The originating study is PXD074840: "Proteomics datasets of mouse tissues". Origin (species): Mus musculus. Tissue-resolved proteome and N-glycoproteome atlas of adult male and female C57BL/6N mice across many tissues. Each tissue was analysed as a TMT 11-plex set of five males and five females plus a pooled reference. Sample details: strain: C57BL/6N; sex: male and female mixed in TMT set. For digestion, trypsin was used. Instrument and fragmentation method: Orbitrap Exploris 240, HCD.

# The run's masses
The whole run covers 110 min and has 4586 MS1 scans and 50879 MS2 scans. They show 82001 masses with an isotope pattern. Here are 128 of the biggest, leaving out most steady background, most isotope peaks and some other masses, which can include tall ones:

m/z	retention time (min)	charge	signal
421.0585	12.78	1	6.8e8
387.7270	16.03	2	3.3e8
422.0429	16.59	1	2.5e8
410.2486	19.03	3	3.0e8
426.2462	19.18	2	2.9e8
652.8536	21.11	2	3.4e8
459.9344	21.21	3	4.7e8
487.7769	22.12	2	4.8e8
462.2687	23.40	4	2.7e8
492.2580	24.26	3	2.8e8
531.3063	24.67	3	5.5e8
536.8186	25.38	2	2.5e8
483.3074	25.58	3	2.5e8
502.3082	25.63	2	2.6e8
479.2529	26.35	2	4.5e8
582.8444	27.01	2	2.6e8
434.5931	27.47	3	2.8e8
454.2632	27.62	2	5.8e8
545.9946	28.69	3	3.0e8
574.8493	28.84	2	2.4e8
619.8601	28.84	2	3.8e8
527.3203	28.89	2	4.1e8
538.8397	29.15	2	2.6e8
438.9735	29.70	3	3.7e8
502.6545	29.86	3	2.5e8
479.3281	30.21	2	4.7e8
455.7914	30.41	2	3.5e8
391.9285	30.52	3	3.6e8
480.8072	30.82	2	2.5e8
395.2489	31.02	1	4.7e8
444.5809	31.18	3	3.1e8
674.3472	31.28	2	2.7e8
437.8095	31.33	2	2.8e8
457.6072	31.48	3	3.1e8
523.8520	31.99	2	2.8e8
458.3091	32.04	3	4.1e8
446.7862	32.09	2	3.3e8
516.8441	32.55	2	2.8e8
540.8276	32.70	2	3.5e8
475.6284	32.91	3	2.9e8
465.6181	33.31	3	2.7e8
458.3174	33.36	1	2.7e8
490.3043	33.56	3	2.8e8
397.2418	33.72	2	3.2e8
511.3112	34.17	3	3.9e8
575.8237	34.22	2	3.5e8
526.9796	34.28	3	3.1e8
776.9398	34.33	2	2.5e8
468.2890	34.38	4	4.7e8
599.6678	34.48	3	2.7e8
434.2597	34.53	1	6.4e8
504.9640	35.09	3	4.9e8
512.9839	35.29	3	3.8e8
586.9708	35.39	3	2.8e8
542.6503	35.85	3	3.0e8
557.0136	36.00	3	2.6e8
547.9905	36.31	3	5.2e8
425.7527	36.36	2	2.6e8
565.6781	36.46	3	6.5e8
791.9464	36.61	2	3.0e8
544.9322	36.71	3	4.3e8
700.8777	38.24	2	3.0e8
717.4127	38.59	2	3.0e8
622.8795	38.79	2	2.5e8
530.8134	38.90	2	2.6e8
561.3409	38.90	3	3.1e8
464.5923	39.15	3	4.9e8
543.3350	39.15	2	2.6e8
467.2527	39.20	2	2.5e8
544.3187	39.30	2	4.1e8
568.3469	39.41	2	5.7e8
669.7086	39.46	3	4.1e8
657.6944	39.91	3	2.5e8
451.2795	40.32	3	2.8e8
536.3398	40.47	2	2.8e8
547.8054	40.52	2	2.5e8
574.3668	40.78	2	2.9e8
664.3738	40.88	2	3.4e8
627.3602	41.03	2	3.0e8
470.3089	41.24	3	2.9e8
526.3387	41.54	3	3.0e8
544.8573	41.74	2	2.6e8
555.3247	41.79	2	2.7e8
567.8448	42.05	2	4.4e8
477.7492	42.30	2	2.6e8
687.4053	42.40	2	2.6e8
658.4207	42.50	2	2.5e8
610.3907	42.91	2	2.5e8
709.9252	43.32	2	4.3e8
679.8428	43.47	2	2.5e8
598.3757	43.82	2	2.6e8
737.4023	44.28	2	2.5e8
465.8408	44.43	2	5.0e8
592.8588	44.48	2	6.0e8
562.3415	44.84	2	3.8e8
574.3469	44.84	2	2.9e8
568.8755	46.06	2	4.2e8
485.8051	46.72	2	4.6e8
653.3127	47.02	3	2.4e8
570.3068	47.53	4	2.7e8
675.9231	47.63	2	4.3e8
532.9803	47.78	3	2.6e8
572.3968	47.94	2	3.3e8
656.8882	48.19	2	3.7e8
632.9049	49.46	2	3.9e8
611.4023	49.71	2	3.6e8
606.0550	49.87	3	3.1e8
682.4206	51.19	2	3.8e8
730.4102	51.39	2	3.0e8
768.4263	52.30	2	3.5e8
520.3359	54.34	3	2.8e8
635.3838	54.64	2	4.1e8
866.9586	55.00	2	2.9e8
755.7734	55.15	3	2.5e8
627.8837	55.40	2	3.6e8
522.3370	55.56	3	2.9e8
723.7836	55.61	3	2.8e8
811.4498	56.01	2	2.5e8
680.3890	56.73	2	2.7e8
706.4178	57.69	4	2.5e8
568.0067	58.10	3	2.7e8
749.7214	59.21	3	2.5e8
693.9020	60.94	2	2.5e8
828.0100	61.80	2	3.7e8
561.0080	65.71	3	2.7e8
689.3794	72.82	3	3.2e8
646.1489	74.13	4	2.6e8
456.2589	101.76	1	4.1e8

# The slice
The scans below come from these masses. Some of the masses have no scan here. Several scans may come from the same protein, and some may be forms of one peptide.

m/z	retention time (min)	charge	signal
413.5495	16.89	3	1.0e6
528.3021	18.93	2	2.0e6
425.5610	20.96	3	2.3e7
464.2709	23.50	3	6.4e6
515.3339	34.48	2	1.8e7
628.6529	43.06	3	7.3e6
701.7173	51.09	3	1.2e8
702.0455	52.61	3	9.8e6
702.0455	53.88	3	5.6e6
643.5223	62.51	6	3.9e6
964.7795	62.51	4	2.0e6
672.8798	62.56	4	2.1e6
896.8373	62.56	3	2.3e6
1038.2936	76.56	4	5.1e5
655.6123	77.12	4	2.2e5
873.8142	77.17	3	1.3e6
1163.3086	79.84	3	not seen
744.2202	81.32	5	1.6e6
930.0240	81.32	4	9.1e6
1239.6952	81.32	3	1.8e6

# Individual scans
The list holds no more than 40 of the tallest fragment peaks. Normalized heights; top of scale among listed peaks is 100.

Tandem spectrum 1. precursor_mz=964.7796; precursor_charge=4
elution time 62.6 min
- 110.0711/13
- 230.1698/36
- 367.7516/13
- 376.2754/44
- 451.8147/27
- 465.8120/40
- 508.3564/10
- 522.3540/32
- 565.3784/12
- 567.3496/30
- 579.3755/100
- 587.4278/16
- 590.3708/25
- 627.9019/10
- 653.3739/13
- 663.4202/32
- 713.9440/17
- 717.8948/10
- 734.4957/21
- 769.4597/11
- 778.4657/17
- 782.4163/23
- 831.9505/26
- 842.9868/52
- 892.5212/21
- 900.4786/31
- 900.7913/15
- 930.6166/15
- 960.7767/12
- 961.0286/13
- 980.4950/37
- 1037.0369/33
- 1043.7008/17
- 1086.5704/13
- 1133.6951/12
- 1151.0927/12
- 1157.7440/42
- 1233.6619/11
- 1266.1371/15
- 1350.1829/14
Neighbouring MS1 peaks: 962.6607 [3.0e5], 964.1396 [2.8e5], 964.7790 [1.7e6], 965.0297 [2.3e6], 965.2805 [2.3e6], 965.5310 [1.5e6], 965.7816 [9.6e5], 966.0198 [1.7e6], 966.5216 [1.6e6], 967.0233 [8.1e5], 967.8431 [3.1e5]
Ions assigned: {"y1+": 376.2754, "y3+": 590.3708, "y6+": 1133.6951, "y6++": 567.3496, "y8++": 653.3739, "y9++": 717.8948, "y10++": 782.4163, "y11++": 831.9505, "y12++": 900.4786, "y13++": 980.4950, "y14++": 1037.0369, "y15++": 1086.5704, "y16++": 1151.0927, "y18++": 1266.1371, "y20++": 1350.1829, "b1+": 587.4278, "b2+": 734.4957, "b2++": 367.7516, "b4+": 930.6166, "b4++": 465.8120, "b5+": 1043.7008, "b5++": 522.3540, "b6+": 1157.7440, "b6++": 579.3755, "b7++": 627.9019, "b8++": 663.4202, "b9++": 713.9440, "b10++": 778.4657, "b11++": 842.9868, "b12++": 892.5212, "b10-H2O++": 769.4597, "imm H": 110.0711, "intact tag": 230.1698}
Best hit: (+229.16)-K(+229.16)FPVLNPATEEVIC(+57.02)HVEEGDK(+229.16)ADVDK(+229.16)
Estimated probability: 99%

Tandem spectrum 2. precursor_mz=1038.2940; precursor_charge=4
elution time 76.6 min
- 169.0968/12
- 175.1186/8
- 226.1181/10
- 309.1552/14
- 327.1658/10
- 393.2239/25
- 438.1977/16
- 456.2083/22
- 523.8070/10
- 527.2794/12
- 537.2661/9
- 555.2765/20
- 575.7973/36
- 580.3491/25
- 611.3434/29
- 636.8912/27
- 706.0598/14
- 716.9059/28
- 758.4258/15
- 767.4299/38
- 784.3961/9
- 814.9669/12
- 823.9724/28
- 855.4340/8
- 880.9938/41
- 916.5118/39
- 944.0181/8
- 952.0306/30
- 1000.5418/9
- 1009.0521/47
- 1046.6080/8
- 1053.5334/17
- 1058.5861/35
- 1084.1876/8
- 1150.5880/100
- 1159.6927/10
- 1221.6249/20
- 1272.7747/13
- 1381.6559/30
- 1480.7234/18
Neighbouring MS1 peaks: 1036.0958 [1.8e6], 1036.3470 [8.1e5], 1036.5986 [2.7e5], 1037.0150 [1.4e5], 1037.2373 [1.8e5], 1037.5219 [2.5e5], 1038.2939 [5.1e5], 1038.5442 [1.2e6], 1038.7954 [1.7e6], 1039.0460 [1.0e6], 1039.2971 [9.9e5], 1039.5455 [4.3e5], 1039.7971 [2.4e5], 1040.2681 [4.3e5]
Ions assigned: {"y1+": 175.1186, "y3+": 393.2239, "y6+": 784.3961, "y7+": 855.4340, "y9+": 1053.5334, "y10+": 1150.5880, "y10++": 575.7973, "y11+": 1221.6249, "y12+": 1381.6559, "y13+": 1480.7234, "b5+": 1046.6080, "b5++": 523.8070, "b6+": 1159.6927, "b6++": 580.3491, "b7+": 1272.7747, "b7++": 636.8912, "b8++": 716.9059, "b9++": 767.4299, "b10++": 823.9724, "b11++": 880.9938, "b12++": 916.5118, "b13++": 952.0306, "b14++": 1009.0521, "b15++": 1058.5861, "b9-H2O++": 758.4258, "b10-H2O++": 814.9669, "b14-NH3++": 1000.5418, "internal PA": 169.0968, "internal PAG": 226.1181, "internal PAGT": 327.1658, "internal PAGTE": 456.2083, "internal PAGTEV": 555.2765}
Best hit: (+229.16)-K(+229.16)C(+57.02)LGELIC(+57.02)TLNAANVPAGTEVVC(+57.02)APPTAYIDFAR
Estimated probability: 99%

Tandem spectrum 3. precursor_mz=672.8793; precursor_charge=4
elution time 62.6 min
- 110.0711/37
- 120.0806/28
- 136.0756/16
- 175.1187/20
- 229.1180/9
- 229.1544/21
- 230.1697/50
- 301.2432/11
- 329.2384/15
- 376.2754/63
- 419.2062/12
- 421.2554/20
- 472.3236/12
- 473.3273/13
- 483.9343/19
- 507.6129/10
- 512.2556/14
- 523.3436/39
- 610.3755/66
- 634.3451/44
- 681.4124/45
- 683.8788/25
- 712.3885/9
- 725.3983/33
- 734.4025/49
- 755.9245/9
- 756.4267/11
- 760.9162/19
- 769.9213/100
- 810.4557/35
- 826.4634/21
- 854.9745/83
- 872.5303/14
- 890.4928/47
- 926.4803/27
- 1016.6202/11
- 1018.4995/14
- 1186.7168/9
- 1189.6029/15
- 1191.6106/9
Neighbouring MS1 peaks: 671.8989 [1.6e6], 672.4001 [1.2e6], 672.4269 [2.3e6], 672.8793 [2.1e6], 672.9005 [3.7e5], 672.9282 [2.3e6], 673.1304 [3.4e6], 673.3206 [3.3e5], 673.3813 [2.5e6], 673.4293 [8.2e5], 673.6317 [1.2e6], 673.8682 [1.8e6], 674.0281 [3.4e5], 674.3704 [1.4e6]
Ions assigned: {"y1+": 376.2754, "y2+": 523.3436, "y3+": 610.3755, "y4+": 681.4124, "y5+": 810.4557, "b10++": 634.3451, "b11++": 683.8788, "b12++": 734.4025, "b13++": 769.9213, "b14++": 826.4634, "b15++": 854.9745, "b16++": 890.4928, "b12-H2O++": 725.3983, "b13-H2O++": 760.9162, "internal EV": 229.1180, "imm F": 120.0806, "intact tag": 230.1697}
Best hit: (+229.16)-AAPLSRDPTEVTAIGAVEASFK(+229.16)
Estimated probability: 99%

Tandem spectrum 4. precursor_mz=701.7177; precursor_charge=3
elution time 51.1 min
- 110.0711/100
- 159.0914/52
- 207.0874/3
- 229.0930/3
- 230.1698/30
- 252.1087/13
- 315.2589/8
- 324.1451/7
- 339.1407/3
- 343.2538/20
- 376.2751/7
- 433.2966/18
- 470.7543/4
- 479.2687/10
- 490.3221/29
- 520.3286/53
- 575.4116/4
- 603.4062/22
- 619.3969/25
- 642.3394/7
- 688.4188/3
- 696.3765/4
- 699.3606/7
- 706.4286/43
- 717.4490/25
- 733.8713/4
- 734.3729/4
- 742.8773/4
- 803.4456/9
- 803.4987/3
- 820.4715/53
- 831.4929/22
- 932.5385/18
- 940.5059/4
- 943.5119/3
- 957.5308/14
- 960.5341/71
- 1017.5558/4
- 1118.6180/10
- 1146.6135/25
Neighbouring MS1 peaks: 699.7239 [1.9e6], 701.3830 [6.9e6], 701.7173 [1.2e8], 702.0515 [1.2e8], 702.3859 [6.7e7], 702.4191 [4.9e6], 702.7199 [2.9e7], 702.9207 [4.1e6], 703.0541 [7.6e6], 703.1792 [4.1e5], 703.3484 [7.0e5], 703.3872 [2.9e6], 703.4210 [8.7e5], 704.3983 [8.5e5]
Ions assigned: {"y1+": 376.2751, "y2+": 433.2966, "y3+": 520.3286, "y4+": 619.3969, "y5+": 706.4286, "y6+": 820.4715, "y7+": 957.5308, "y7++": 479.2687, "b1+": 343.2538, "b2+": 490.3221, "b3+": 603.4062, "b4+": 717.4490, "b5+": 831.4929, "b6+": 960.5341, "b7+": 1146.6135, "b8++": 642.3394, "b9++": 699.3606, "b10++": 742.8773, "y5-H2O+": 688.4188, "y6-NH3+": 803.4456, "y7-NH3+": 940.5059, "y7-NH3++": 470.7543, "b6-NH3+": 943.5119, "b10-H2O++": 733.8713, "a1+": 315.2589, "a3+": 575.4116, "a5+": 803.4987, "a6+": 932.5385, "a7+": 1118.6180, "internal NN": 229.0930, "internal HN": 252.1087, "internal WH": 324.1451, "internal HNS": 339.1407, "imm H": 110.0711, "imm W": 159.0914, "intact tag": 230.1698, "b10-H2O++ isotope": 734.3729}
Best hit: (+229.16)-IFINNEWHNSVSGK(+229.16)
Estimated probability: 99%

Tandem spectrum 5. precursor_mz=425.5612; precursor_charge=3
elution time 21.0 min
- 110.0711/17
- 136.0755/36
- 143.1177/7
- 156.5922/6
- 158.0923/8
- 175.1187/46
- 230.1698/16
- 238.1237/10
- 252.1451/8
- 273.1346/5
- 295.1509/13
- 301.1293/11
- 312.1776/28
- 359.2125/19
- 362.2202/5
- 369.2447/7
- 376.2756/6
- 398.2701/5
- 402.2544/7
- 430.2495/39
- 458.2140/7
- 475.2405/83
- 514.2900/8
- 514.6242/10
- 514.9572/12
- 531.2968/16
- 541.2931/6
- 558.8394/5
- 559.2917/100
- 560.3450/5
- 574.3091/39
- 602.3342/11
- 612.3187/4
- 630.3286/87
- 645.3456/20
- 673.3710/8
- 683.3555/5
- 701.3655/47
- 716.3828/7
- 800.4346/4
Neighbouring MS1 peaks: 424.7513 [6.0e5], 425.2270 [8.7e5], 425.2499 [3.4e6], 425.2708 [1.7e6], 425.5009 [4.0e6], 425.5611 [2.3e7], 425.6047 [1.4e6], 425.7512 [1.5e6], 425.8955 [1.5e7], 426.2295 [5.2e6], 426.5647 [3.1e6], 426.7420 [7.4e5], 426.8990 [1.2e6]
Ions assigned: {"y1+": 175.1187, "y2+": 312.1776, "y2++": 156.5922, "y3+": 475.2405, "y3++": 238.1237, "y4+": 574.3091, "y5+": 645.3456, "y6+": 716.3828, "b1+": 359.2125, "b2+": 430.2495, "b3+": 559.2917, "b4+": 630.3286, "b5+": 701.3655, "b6+": 800.4346, "y1-NH3+": 158.0923, "y2-NH3+": 295.1509, "y3-NH3+": 458.2140, "b4-H2O+": 612.3187, "b5-H2O+": 683.3555, "a2+": 402.2544, "a3+": 531.2968, "a4+": 602.3342, "a5+": 673.3710, "internal YH-CO": 273.1346, "internal YH": 301.1293, "imm H": 110.0711, "imm Y": 136.0755, "intact tag": 230.1698}
Best hit: (+229.16)-EAEAAVYHR
Estimated probability: 99%

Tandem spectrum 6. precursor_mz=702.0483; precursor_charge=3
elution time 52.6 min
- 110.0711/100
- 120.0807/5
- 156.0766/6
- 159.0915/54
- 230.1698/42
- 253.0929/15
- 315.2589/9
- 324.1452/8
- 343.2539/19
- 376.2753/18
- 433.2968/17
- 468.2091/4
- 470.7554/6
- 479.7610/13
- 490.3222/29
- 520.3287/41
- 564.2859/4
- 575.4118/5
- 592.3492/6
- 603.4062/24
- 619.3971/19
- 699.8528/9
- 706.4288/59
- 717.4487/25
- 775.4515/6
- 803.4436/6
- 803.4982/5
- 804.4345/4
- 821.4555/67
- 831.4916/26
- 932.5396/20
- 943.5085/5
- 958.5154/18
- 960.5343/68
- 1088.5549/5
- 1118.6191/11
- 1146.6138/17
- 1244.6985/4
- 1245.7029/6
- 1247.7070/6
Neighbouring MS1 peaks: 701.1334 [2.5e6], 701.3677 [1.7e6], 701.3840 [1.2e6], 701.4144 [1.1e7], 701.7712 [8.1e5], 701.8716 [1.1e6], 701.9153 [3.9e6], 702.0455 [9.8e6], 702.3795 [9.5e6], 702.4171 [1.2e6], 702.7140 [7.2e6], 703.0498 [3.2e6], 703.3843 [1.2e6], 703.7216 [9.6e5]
Relative to scan 4, this peptide measures about 0.99 Da heavier. The peaks in common include scan 4's b5+, b6+, b7+, y1+, y2+, y3+, y4+ and y5+. Moved by the same mass, divided by the ion's charge: scan 4's b9++ to 699.8528, y6+ to 821.4555, y7+ to 958.5154, y7++ to 479.7610.
Ions assigned: {"y1+": 376.2753, "y2+": 433.2968, "y3+": 520.3287, "y4+": 619.3971, "y5+": 706.4288, "y6+": 821.4555, "y7+": 958.5154, "y7++": 479.7610, "b1+": 343.2539, "b2+": 490.3222, "b3+": 603.4062, "b4+": 717.4487, "b5+": 831.4916, "b6+": 960.5343, "b7+": 1146.6138, "b9++": 699.8528, "y6-H2O+": 803.4436, "y6-NH3+": 804.4345, "y7-H2O++": 470.7554, "y8-NH3++": 564.2859, "b6-NH3+": 943.5085, "a1+": 315.2589, "a3+": 575.4118, "a5+": 803.4982, "a6+": 932.5396, "a7+": 1118.6191, "internal HN(+0.98)": 253.0929, "internal WH": 324.1452, "imm H": 110.0711, "imm F": 120.0807, "imm W": 159.0915, "intact tag": 230.1698}
Best hit: (+229.16)-IFINNEWHN(+0.98)SVSGK(+229.16)
Estimated probability: 99%

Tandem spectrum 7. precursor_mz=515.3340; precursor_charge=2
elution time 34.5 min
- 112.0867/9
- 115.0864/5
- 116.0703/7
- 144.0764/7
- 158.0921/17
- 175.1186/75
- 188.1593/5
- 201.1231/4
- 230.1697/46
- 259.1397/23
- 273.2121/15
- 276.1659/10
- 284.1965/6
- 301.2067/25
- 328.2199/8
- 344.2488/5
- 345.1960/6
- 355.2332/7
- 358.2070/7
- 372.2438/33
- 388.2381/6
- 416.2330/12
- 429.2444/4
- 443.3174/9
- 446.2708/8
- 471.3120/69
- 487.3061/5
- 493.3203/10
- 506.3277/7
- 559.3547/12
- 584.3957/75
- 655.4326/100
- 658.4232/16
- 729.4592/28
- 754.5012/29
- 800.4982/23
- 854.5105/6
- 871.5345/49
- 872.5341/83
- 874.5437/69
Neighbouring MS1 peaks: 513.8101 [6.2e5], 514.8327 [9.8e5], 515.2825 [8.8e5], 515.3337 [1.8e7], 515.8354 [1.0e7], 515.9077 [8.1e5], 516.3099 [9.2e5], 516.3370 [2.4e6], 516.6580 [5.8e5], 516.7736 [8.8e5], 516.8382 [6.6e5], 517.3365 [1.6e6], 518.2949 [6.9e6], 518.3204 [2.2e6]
Ions assigned: {"y1+": 175.1186, "y2+": 276.1659, "y4+": 446.2708, "y5+": 559.3547, "y6+": 658.4232, "y7+": 729.4592, "b1+": 301.2067, "b2+": 372.2438, "b3+": 471.3120, "b4+": 584.3957, "b5+": 655.4326, "b6+": 754.5012, "y1-NH3+": 158.0921, "y2-NH3+": 259.1397, "y3-NH3+": 358.2070, "y4-NH3+": 429.2444, "a1+": 273.2121, "a2+": 344.2488, "a3+": 443.3174, "precursor-H2O++": 506.3277, "internal VT": 201.1231, "internal AVI": 284.1965, "internal AVIA": 355.2332, "imm R-NH3": 112.0867, "intact tag": 230.1697}
Best hit: (+229.16)-AAVIAVTR
Estimated probability: 99%

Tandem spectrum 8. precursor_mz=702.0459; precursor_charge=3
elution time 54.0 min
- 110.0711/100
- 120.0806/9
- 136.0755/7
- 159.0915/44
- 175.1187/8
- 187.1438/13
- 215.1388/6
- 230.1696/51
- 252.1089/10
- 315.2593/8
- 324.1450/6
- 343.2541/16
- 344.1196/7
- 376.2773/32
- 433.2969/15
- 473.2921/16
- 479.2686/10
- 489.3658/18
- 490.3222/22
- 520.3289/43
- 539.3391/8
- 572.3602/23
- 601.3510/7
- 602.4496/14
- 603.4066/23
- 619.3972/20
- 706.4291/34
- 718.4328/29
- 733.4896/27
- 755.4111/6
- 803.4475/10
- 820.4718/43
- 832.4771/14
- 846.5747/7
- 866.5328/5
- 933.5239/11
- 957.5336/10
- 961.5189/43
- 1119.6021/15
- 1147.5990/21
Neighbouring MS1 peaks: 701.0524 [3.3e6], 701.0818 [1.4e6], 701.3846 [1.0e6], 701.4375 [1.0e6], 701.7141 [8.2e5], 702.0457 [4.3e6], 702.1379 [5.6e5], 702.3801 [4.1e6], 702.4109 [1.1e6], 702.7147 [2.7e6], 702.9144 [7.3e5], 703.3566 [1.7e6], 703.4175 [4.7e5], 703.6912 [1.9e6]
The same precursor as scan 6. A modification may sit on another residue here, which would move the fragments between the two sites. The peaks in common include scan 6's b1+, b2+, b3+, y1+, y2+, y3+, y4+ and y5+.
Ions assigned: {"y1+": 376.2773, "y2+": 433.2969, "y3+": 520.3289, "y4+": 619.3972, "y5+": 706.4291, "y6+": 820.4718, "y7+": 957.5336, "y7++": 479.2686, "b1+": 343.2541, "b2+": 490.3222, "b3+": 603.4066, "b4+": 718.4328, "b5+": 832.4771, "b6+": 961.5189, "b7+": 1147.5990, "y6-NH3+": 803.4475, "a1+": 315.2593, "a6+": 933.5239, "a7+": 1119.6021, "internal HN": 252.1089, "internal WH": 324.1450, "imm H": 110.0711, "imm F": 120.0806, "imm W": 159.0915, "intact tag": 230.1696}
Best hit: (+229.16)-IFIN(+0.98)NEWHNSVSGK(+229.16)
Estimated probability: 95%

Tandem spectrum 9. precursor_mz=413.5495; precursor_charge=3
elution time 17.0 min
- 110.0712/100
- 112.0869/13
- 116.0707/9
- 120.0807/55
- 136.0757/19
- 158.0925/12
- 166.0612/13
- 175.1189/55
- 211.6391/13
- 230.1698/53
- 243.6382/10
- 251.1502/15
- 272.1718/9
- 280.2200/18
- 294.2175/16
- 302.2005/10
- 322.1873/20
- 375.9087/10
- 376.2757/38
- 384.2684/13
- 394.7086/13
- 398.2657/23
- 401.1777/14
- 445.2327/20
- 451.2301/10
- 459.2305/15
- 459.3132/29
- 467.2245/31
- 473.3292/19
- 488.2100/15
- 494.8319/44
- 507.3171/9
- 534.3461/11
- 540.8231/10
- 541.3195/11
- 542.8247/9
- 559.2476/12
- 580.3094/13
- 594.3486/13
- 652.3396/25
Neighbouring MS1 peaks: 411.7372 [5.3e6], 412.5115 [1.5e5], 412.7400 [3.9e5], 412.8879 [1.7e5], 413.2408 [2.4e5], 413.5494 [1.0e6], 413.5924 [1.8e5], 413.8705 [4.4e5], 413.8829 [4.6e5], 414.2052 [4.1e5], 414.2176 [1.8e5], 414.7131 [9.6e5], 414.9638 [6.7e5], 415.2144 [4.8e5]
Ions assigned: {"y1+": 175.1189, "y2+": 322.1873, "y3+": 451.2301, "b5++": 394.7086, "b6++": 459.2305, "y1-NH3+": 158.0925, "imm R-NH3": 112.0869, "imm F": 120.0807, "intact tag": 230.1698}
Best hit: (+229.16)-RESGEEFR
Estimated probability: 90%

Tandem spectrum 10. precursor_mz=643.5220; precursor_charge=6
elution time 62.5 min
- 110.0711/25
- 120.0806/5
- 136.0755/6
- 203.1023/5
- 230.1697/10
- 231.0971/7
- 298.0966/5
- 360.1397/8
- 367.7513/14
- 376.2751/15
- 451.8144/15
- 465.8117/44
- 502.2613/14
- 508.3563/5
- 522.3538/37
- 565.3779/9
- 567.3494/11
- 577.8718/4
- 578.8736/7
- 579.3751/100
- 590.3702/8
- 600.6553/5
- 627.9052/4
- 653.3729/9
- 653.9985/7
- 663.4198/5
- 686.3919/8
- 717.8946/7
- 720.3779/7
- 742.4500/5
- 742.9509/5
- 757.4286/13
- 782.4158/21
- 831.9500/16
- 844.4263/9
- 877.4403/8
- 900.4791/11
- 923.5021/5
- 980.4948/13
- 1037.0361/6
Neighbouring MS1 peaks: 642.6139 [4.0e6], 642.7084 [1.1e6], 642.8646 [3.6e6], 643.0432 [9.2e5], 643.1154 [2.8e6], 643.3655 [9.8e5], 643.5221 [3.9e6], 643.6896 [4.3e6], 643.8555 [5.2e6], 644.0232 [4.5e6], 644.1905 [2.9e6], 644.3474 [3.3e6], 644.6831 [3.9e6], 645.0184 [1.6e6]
The same neutral mass as scan 1, in a different charge state and at about the same time. Shared peaks include scan 1's y6++, y8++, y9++, y10++, y11++, y12++, y13++ and y14++.
Ions assigned: {"y1+": 376.2751, "y3+": 590.3702, "y6++": 567.3494, "y8++": 653.3729, "y9++": 717.8946, "y10++": 782.4158, "y11++": 831.9500, "y12++": 900.4791, "y12+++": 600.6553, "y13++": 980.4948, "y13+++": 653.9985, "y14++": 1037.0361, "y18+++": 844.4263, "b2++": 367.7513, "b4++": 465.8117, "b5++": 522.3538, "b6++": 579.3751, "b7++": 627.9052, "b8++": 663.4198, "internal TE-CO": 203.1023, "internal TE": 231.0971, "internal C(+57.02)H": 298.0966, "internal TEE": 360.1397, "imm H": 110.0711, "imm F": 120.0806, "intact tag": 230.1697}
Best hit: (+229.16)-K(+229.16)FPVLNPATEEVIC(+57.02)HVEEGDK(+229.16)ADVDK(+229.16)
Estimated probability: 99%
Likely co-fragmented peptide: (+229.16)-VVEEAPSIFLDPETR, 3+, precursor 644.35. Ions: y4+ 502.2613, b4+ 686.3919, b5+ 757.4286, y7+ 877.4403

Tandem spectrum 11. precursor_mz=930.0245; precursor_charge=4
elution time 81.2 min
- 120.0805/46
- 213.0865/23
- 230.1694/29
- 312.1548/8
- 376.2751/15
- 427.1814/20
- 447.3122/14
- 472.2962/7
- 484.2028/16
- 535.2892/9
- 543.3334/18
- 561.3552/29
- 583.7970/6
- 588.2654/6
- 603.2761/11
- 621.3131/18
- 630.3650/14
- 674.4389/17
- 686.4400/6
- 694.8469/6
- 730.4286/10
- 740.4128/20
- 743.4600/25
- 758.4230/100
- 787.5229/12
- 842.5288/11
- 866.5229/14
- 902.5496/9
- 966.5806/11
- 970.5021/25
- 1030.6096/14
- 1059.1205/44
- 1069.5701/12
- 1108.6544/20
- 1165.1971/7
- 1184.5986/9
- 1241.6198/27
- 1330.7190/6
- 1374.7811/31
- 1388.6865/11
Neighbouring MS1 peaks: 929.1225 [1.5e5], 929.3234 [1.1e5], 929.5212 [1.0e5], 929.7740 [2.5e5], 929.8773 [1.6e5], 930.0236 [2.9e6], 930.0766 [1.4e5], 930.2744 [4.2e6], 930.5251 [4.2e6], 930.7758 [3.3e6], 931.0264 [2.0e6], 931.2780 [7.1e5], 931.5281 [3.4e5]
Ions assigned: {"y1+": 376.2751, "y2+": 447.3122, "y3+": 561.3552, "y4+": 674.4389, "y5+": 787.5229, "y6+": 902.5496, "y10+": 1374.7811, "y11++": 866.5229, "y13++": 966.5806, "y15++": 1030.6096, "y16++": 1059.1205, "y17++": 1108.6544, "y18++": 1165.1971, "b2+": 472.2962, "b3+": 543.3334, "b4+": 630.3650, "b5+": 758.4230, "b7+": 970.5021, "b8+": 1069.5701, "b9+": 1184.5986, "b10+": 1241.6198, "b11+": 1388.6865, "b5-H2O+": 740.4128, "a5+": 730.4286, "internal PD": 213.0865, "internal PDV": 312.1548, "internal PDVD": 427.1814, "internal PDVDG": 484.2028, "internal PEFVD": 588.2654, "imm F": 120.0805, "intact tag": 230.1694}
Best hit: (+229.16)-ELASQPDVDGFLVGGASLK(+229.16)PEFVDIINAK(+229.16)
Estimated probability: 99%

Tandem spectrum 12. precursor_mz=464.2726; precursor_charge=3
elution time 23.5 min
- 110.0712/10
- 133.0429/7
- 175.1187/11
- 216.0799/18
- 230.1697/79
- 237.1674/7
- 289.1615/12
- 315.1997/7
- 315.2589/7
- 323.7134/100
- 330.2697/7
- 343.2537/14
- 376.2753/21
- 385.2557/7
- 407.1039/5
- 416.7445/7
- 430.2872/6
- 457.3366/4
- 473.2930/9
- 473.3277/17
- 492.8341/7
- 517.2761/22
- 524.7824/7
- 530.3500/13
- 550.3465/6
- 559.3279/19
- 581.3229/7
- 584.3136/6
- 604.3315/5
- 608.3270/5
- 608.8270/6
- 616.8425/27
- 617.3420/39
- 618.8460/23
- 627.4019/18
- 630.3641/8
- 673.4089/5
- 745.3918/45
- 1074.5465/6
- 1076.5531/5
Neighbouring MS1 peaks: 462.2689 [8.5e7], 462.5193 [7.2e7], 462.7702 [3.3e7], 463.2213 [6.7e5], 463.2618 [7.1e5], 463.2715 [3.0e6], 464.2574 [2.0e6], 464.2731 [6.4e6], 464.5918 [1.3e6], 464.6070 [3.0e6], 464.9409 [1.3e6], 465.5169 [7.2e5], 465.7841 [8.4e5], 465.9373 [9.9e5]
Ions assigned: {"y1+": 376.2753, "y3++": 323.7134, "y5++": 416.7445, "y7++": 524.7824, "b1+": 343.2537, "b2+": 430.2872, "b3+": 559.3279, "b4+": 630.3641, "b5+": 745.3918, "y3-NH3++": 315.1997, "a1+": 315.2589, "intact tag": 230.1697}
Best hit: (+229.16)-LSEADNRK(+229.16)
Estimated probability: 99%

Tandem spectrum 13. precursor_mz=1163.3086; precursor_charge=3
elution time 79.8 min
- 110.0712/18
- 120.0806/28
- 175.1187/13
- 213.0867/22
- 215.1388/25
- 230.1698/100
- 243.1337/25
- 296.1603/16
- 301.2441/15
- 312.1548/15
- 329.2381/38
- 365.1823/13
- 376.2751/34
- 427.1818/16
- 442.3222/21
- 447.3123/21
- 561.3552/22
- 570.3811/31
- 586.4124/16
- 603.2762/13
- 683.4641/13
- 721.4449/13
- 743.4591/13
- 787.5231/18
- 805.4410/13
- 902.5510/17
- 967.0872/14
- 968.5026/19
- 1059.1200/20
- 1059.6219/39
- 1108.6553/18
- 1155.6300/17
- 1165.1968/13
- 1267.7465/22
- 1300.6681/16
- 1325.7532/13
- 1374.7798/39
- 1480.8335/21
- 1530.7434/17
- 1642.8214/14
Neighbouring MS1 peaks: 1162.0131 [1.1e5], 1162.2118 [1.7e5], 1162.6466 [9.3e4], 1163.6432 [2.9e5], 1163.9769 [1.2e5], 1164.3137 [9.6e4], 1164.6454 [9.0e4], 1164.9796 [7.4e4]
Compared with scan 11, the neutral mass is about 229.16 Da lighter. Recurring here: that scan's y2+, y3+, y5+, y6+, y10+, y16++, y17++ and y18++. Moved by the same mass: that scan's b2+ to 243.1337.
Ions assigned: {"y1+": 376.2751, "y2+": 447.3123, "y3+": 561.3552, "y5+": 787.5231, "y6+": 902.5510, "y10+": 1374.7798, "y16++": 1059.1200, "y17++": 1108.6553, "y18++": 1165.1968, "b2+": 243.1337, "b3-H2O+": 296.1603, "a2+": 215.1388, "internal PDV": 312.1548, "internal PDVD": 427.1818, "imm F": 120.0806, "intact tag": 230.1698, "y16++ isotope": 1059.6219}
Best hit: ELASQPDVDGFLVGGASLK(+229.16)PEFVDIINAK(+229.16)
Estimated probability: 90%

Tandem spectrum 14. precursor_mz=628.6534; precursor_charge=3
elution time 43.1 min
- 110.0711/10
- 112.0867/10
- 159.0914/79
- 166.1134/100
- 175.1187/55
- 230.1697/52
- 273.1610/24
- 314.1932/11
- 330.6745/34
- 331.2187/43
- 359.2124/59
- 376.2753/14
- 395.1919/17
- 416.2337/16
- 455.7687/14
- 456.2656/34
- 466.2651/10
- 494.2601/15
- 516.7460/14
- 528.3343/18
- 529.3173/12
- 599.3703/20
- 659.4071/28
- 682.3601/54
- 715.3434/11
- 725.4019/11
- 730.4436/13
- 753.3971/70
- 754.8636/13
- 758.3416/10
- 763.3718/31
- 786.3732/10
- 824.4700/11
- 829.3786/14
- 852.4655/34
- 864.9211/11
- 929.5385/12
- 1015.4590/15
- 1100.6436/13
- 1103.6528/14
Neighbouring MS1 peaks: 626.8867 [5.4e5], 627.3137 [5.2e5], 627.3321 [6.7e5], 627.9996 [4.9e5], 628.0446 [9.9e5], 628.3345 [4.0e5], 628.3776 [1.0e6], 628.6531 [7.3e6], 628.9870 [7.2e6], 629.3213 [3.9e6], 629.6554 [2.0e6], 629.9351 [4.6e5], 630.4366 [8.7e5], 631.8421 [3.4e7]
Ions assigned: {"y1+": 175.1187, "y2+": 331.2187, "y2++": 166.1134, "y4++": 273.1610, "y5++": 330.6745, "y8++": 516.7460, "y13++": 763.3718, "b1+": 359.2124, "b2+": 456.2656, "b4+": 682.3601, "b5+": 753.3971, "b6+": 852.4655, "y2-NH3+": 314.1932, "y6-NH3+": 758.3416, "y7-NH3+": 829.3786, "y8-NH3+": 1015.4590, "y13-NH3++": 754.8636, "a5+": 725.4019, "a6+": 824.4700, "internal PPEA": 395.1919, "internal PPEAV": 494.2601, "imm R-NH3": 112.0867, "imm W": 159.0914, "intact tag": 230.1697}
Best hit: (+229.16)-EPPEAVWADDVDRR
Estimated probability: 99%
Likely co-fragmented peptide: (+229.16)-VAQAPWK(+229.16), 2+, precursor 629.39. Ions: y1+ 376.2753, b3+ 528.3343, b4+ 599.3703, y3+ 659.4071, y4+ 730.4436, y6+ 929.5385

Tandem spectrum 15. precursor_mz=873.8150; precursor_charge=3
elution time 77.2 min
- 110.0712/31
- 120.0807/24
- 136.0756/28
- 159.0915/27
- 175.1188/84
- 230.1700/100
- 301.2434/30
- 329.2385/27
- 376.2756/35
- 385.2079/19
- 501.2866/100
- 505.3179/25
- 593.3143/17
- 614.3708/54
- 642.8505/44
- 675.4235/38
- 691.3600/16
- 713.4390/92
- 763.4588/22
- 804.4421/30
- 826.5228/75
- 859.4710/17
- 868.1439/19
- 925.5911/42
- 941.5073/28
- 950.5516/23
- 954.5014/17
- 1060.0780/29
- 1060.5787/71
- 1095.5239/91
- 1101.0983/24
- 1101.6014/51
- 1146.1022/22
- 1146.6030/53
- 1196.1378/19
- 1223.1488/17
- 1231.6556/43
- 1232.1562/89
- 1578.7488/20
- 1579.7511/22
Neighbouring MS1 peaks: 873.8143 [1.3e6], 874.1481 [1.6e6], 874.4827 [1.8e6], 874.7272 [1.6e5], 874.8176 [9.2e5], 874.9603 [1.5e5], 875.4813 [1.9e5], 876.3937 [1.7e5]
Ions assigned: {"y1+": 175.1188, "y10+": 1095.5239, "y19++": 1060.0780, "y21++": 1146.1022, "b1+": 329.2385, "b3+": 501.2866, "b4+": 614.3708, "b5+": 713.4390, "b6+": 826.5228, "b7+": 925.5911, "b19++": 1101.0983, "y14-NH3+": 1578.7488, "a1+": 301.2434, "precursor-NH3+++": 868.1439, "internal GDLV": 385.2079, "imm Y": 136.0756, "imm W": 159.0915, "intact tag": 230.1700, "y19++ isotope": 1060.5787, "b19++ isotope": 1101.6014, "y21++ isotope": 1146.6030, "y14-NH3+ isotope": 1579.7511}
Best hit: (+229.16)-VGDLVIVVTGWRPGSGYTNIMR
Estimated probability: 90%

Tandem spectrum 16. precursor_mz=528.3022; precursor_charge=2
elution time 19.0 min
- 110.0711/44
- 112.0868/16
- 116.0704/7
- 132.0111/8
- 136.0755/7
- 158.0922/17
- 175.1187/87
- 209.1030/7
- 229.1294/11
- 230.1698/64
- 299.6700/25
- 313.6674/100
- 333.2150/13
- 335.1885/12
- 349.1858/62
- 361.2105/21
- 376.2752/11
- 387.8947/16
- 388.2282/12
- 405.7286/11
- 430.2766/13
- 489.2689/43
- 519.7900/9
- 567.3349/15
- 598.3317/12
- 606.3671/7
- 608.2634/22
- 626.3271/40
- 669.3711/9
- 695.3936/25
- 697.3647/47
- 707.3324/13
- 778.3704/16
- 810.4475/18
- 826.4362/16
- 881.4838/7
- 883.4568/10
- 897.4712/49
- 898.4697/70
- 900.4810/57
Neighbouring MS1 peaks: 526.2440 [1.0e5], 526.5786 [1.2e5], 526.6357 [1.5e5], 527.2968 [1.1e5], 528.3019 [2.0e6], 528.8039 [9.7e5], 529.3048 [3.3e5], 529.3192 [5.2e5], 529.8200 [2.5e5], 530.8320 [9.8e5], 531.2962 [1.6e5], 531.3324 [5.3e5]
Ions assigned: {"y1+": 175.1187, "y4+": 430.2766, "y5+": 567.3349, "y6+": 695.3936, "b1+": 361.2105, "b2+": 489.2689, "b3+": 626.3271, "b4+": 697.3647, "b4++": 349.1858, "b5+": 810.4475, "b5++": 405.7286, "b6+": 881.4838, "y1-NH3+": 158.0922, "y2-NH3+": 229.1294, "a1+": 333.2150, "a3+": 598.3317, "a4+": 669.3711, "precursor-NH3++": 519.7900, "internal HA": 209.1030, "imm H": 110.0711, "imm R-NH3": 112.0868, "intact tag": 230.1698}
Best hit: (+229.16)-MQHAIAR
Estimated probability: 99%

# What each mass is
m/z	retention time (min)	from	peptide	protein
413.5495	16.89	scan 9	(+229.16)-RESGEEFR	Lrpap1
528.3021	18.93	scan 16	(+229.16)-MQHAIAR	Pklr
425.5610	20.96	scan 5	(+229.16)-EAEAAVYHR	Pklr
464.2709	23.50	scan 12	(+229.16)-LSEADNRK(+229.16)	Ssr3
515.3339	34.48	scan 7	(+229.16)-AAVIAVTR	Pklr
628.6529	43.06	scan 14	(+229.16)-EPPEAVWADDVDRR	Pklr
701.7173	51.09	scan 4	(+229.16)-IFINNEWHNSVSGK(+229.16)	Aldh1a1
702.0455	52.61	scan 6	(+229.16)-IFINNEWHN(+0.98)SVSGK(+229.16)	Aldh1a1
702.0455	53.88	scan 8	(+229.16)-IFIN(+0.98)NEWHNSVSGK(+229.16)	Aldh1a1
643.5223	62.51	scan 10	(+229.16)-K(+229.16)FPVLNPATEEVIC(+57.02)HVEEGDK(+229.16)ADVDK(+229.16)	Aldh1a1 (or a close relative)
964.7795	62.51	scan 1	(+229.16)-K(+229.16)FPVLNPATEEVIC(+57.02)HVEEGDK(+229.16)ADVDK(+229.16)	Aldh1a1 (or a close relative)
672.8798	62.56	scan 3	(+229.16)-AAPLSRDPTEVTAIGAVEASFK(+229.16)	Pklr
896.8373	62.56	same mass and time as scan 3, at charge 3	(+229.16)-AAPLSRDPTEVTAIGAVEASFK(+229.16)	Pklr
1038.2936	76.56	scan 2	(+229.16)-K(+229.16)C(+57.02)LGELIC(+57.02)TLNAANVPAGTEVVC(+57.02)APPTAYIDFAR	Tpi1
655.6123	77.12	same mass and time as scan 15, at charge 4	(+229.16)-VGDLVIVVTGWRPGSGYTNIMR	Pklr
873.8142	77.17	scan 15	(+229.16)-VGDLVIVVTGWRPGSGYTNIMR	Pklr
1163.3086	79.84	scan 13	ELASQPDVDGFLVGGASLK(+229.16)PEFVDIINAK(+229.16)	Tpi1
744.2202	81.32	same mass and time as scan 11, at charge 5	(+229.16)-ELASQPDVDGFLVGGASLK(+229.16)PEFVDIINAK(+229.16)	Tpi1
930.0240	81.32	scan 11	(+229.16)-ELASQPDVDGFLVGGASLK(+229.16)PEFVDIINAK(+229.16)	Tpi1
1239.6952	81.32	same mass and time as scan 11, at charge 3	(+229.16)-ELASQPDVDGFLVGGASLK(+229.16)PEFVDIINAK(+229.16)	Tpi1

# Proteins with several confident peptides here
- Scans 1, 4, 6, 8 and 10: 2 peptides of Aldehyde dehydrogenase 1A1 (Aldh1a1, P24549). These scans cover residues 23-62 of its 501 residues. 1 of the peptides could also come from a close relative.
- Scans 2, 11 and 13: 2 peptides of Triosephosphate isomerase (Tpi1, P17751). These scans cover residues 20-53 and 220-248 of its 249 residues.
- Scans 3, 5, 7, 14, 15 and 16: 6 peptides of Pyruvate kinase PKLR (Pklr, P53657). These scans cover residues 420-435, 444-465, 491-498, 519-532 and 548-569 of its 574 residues.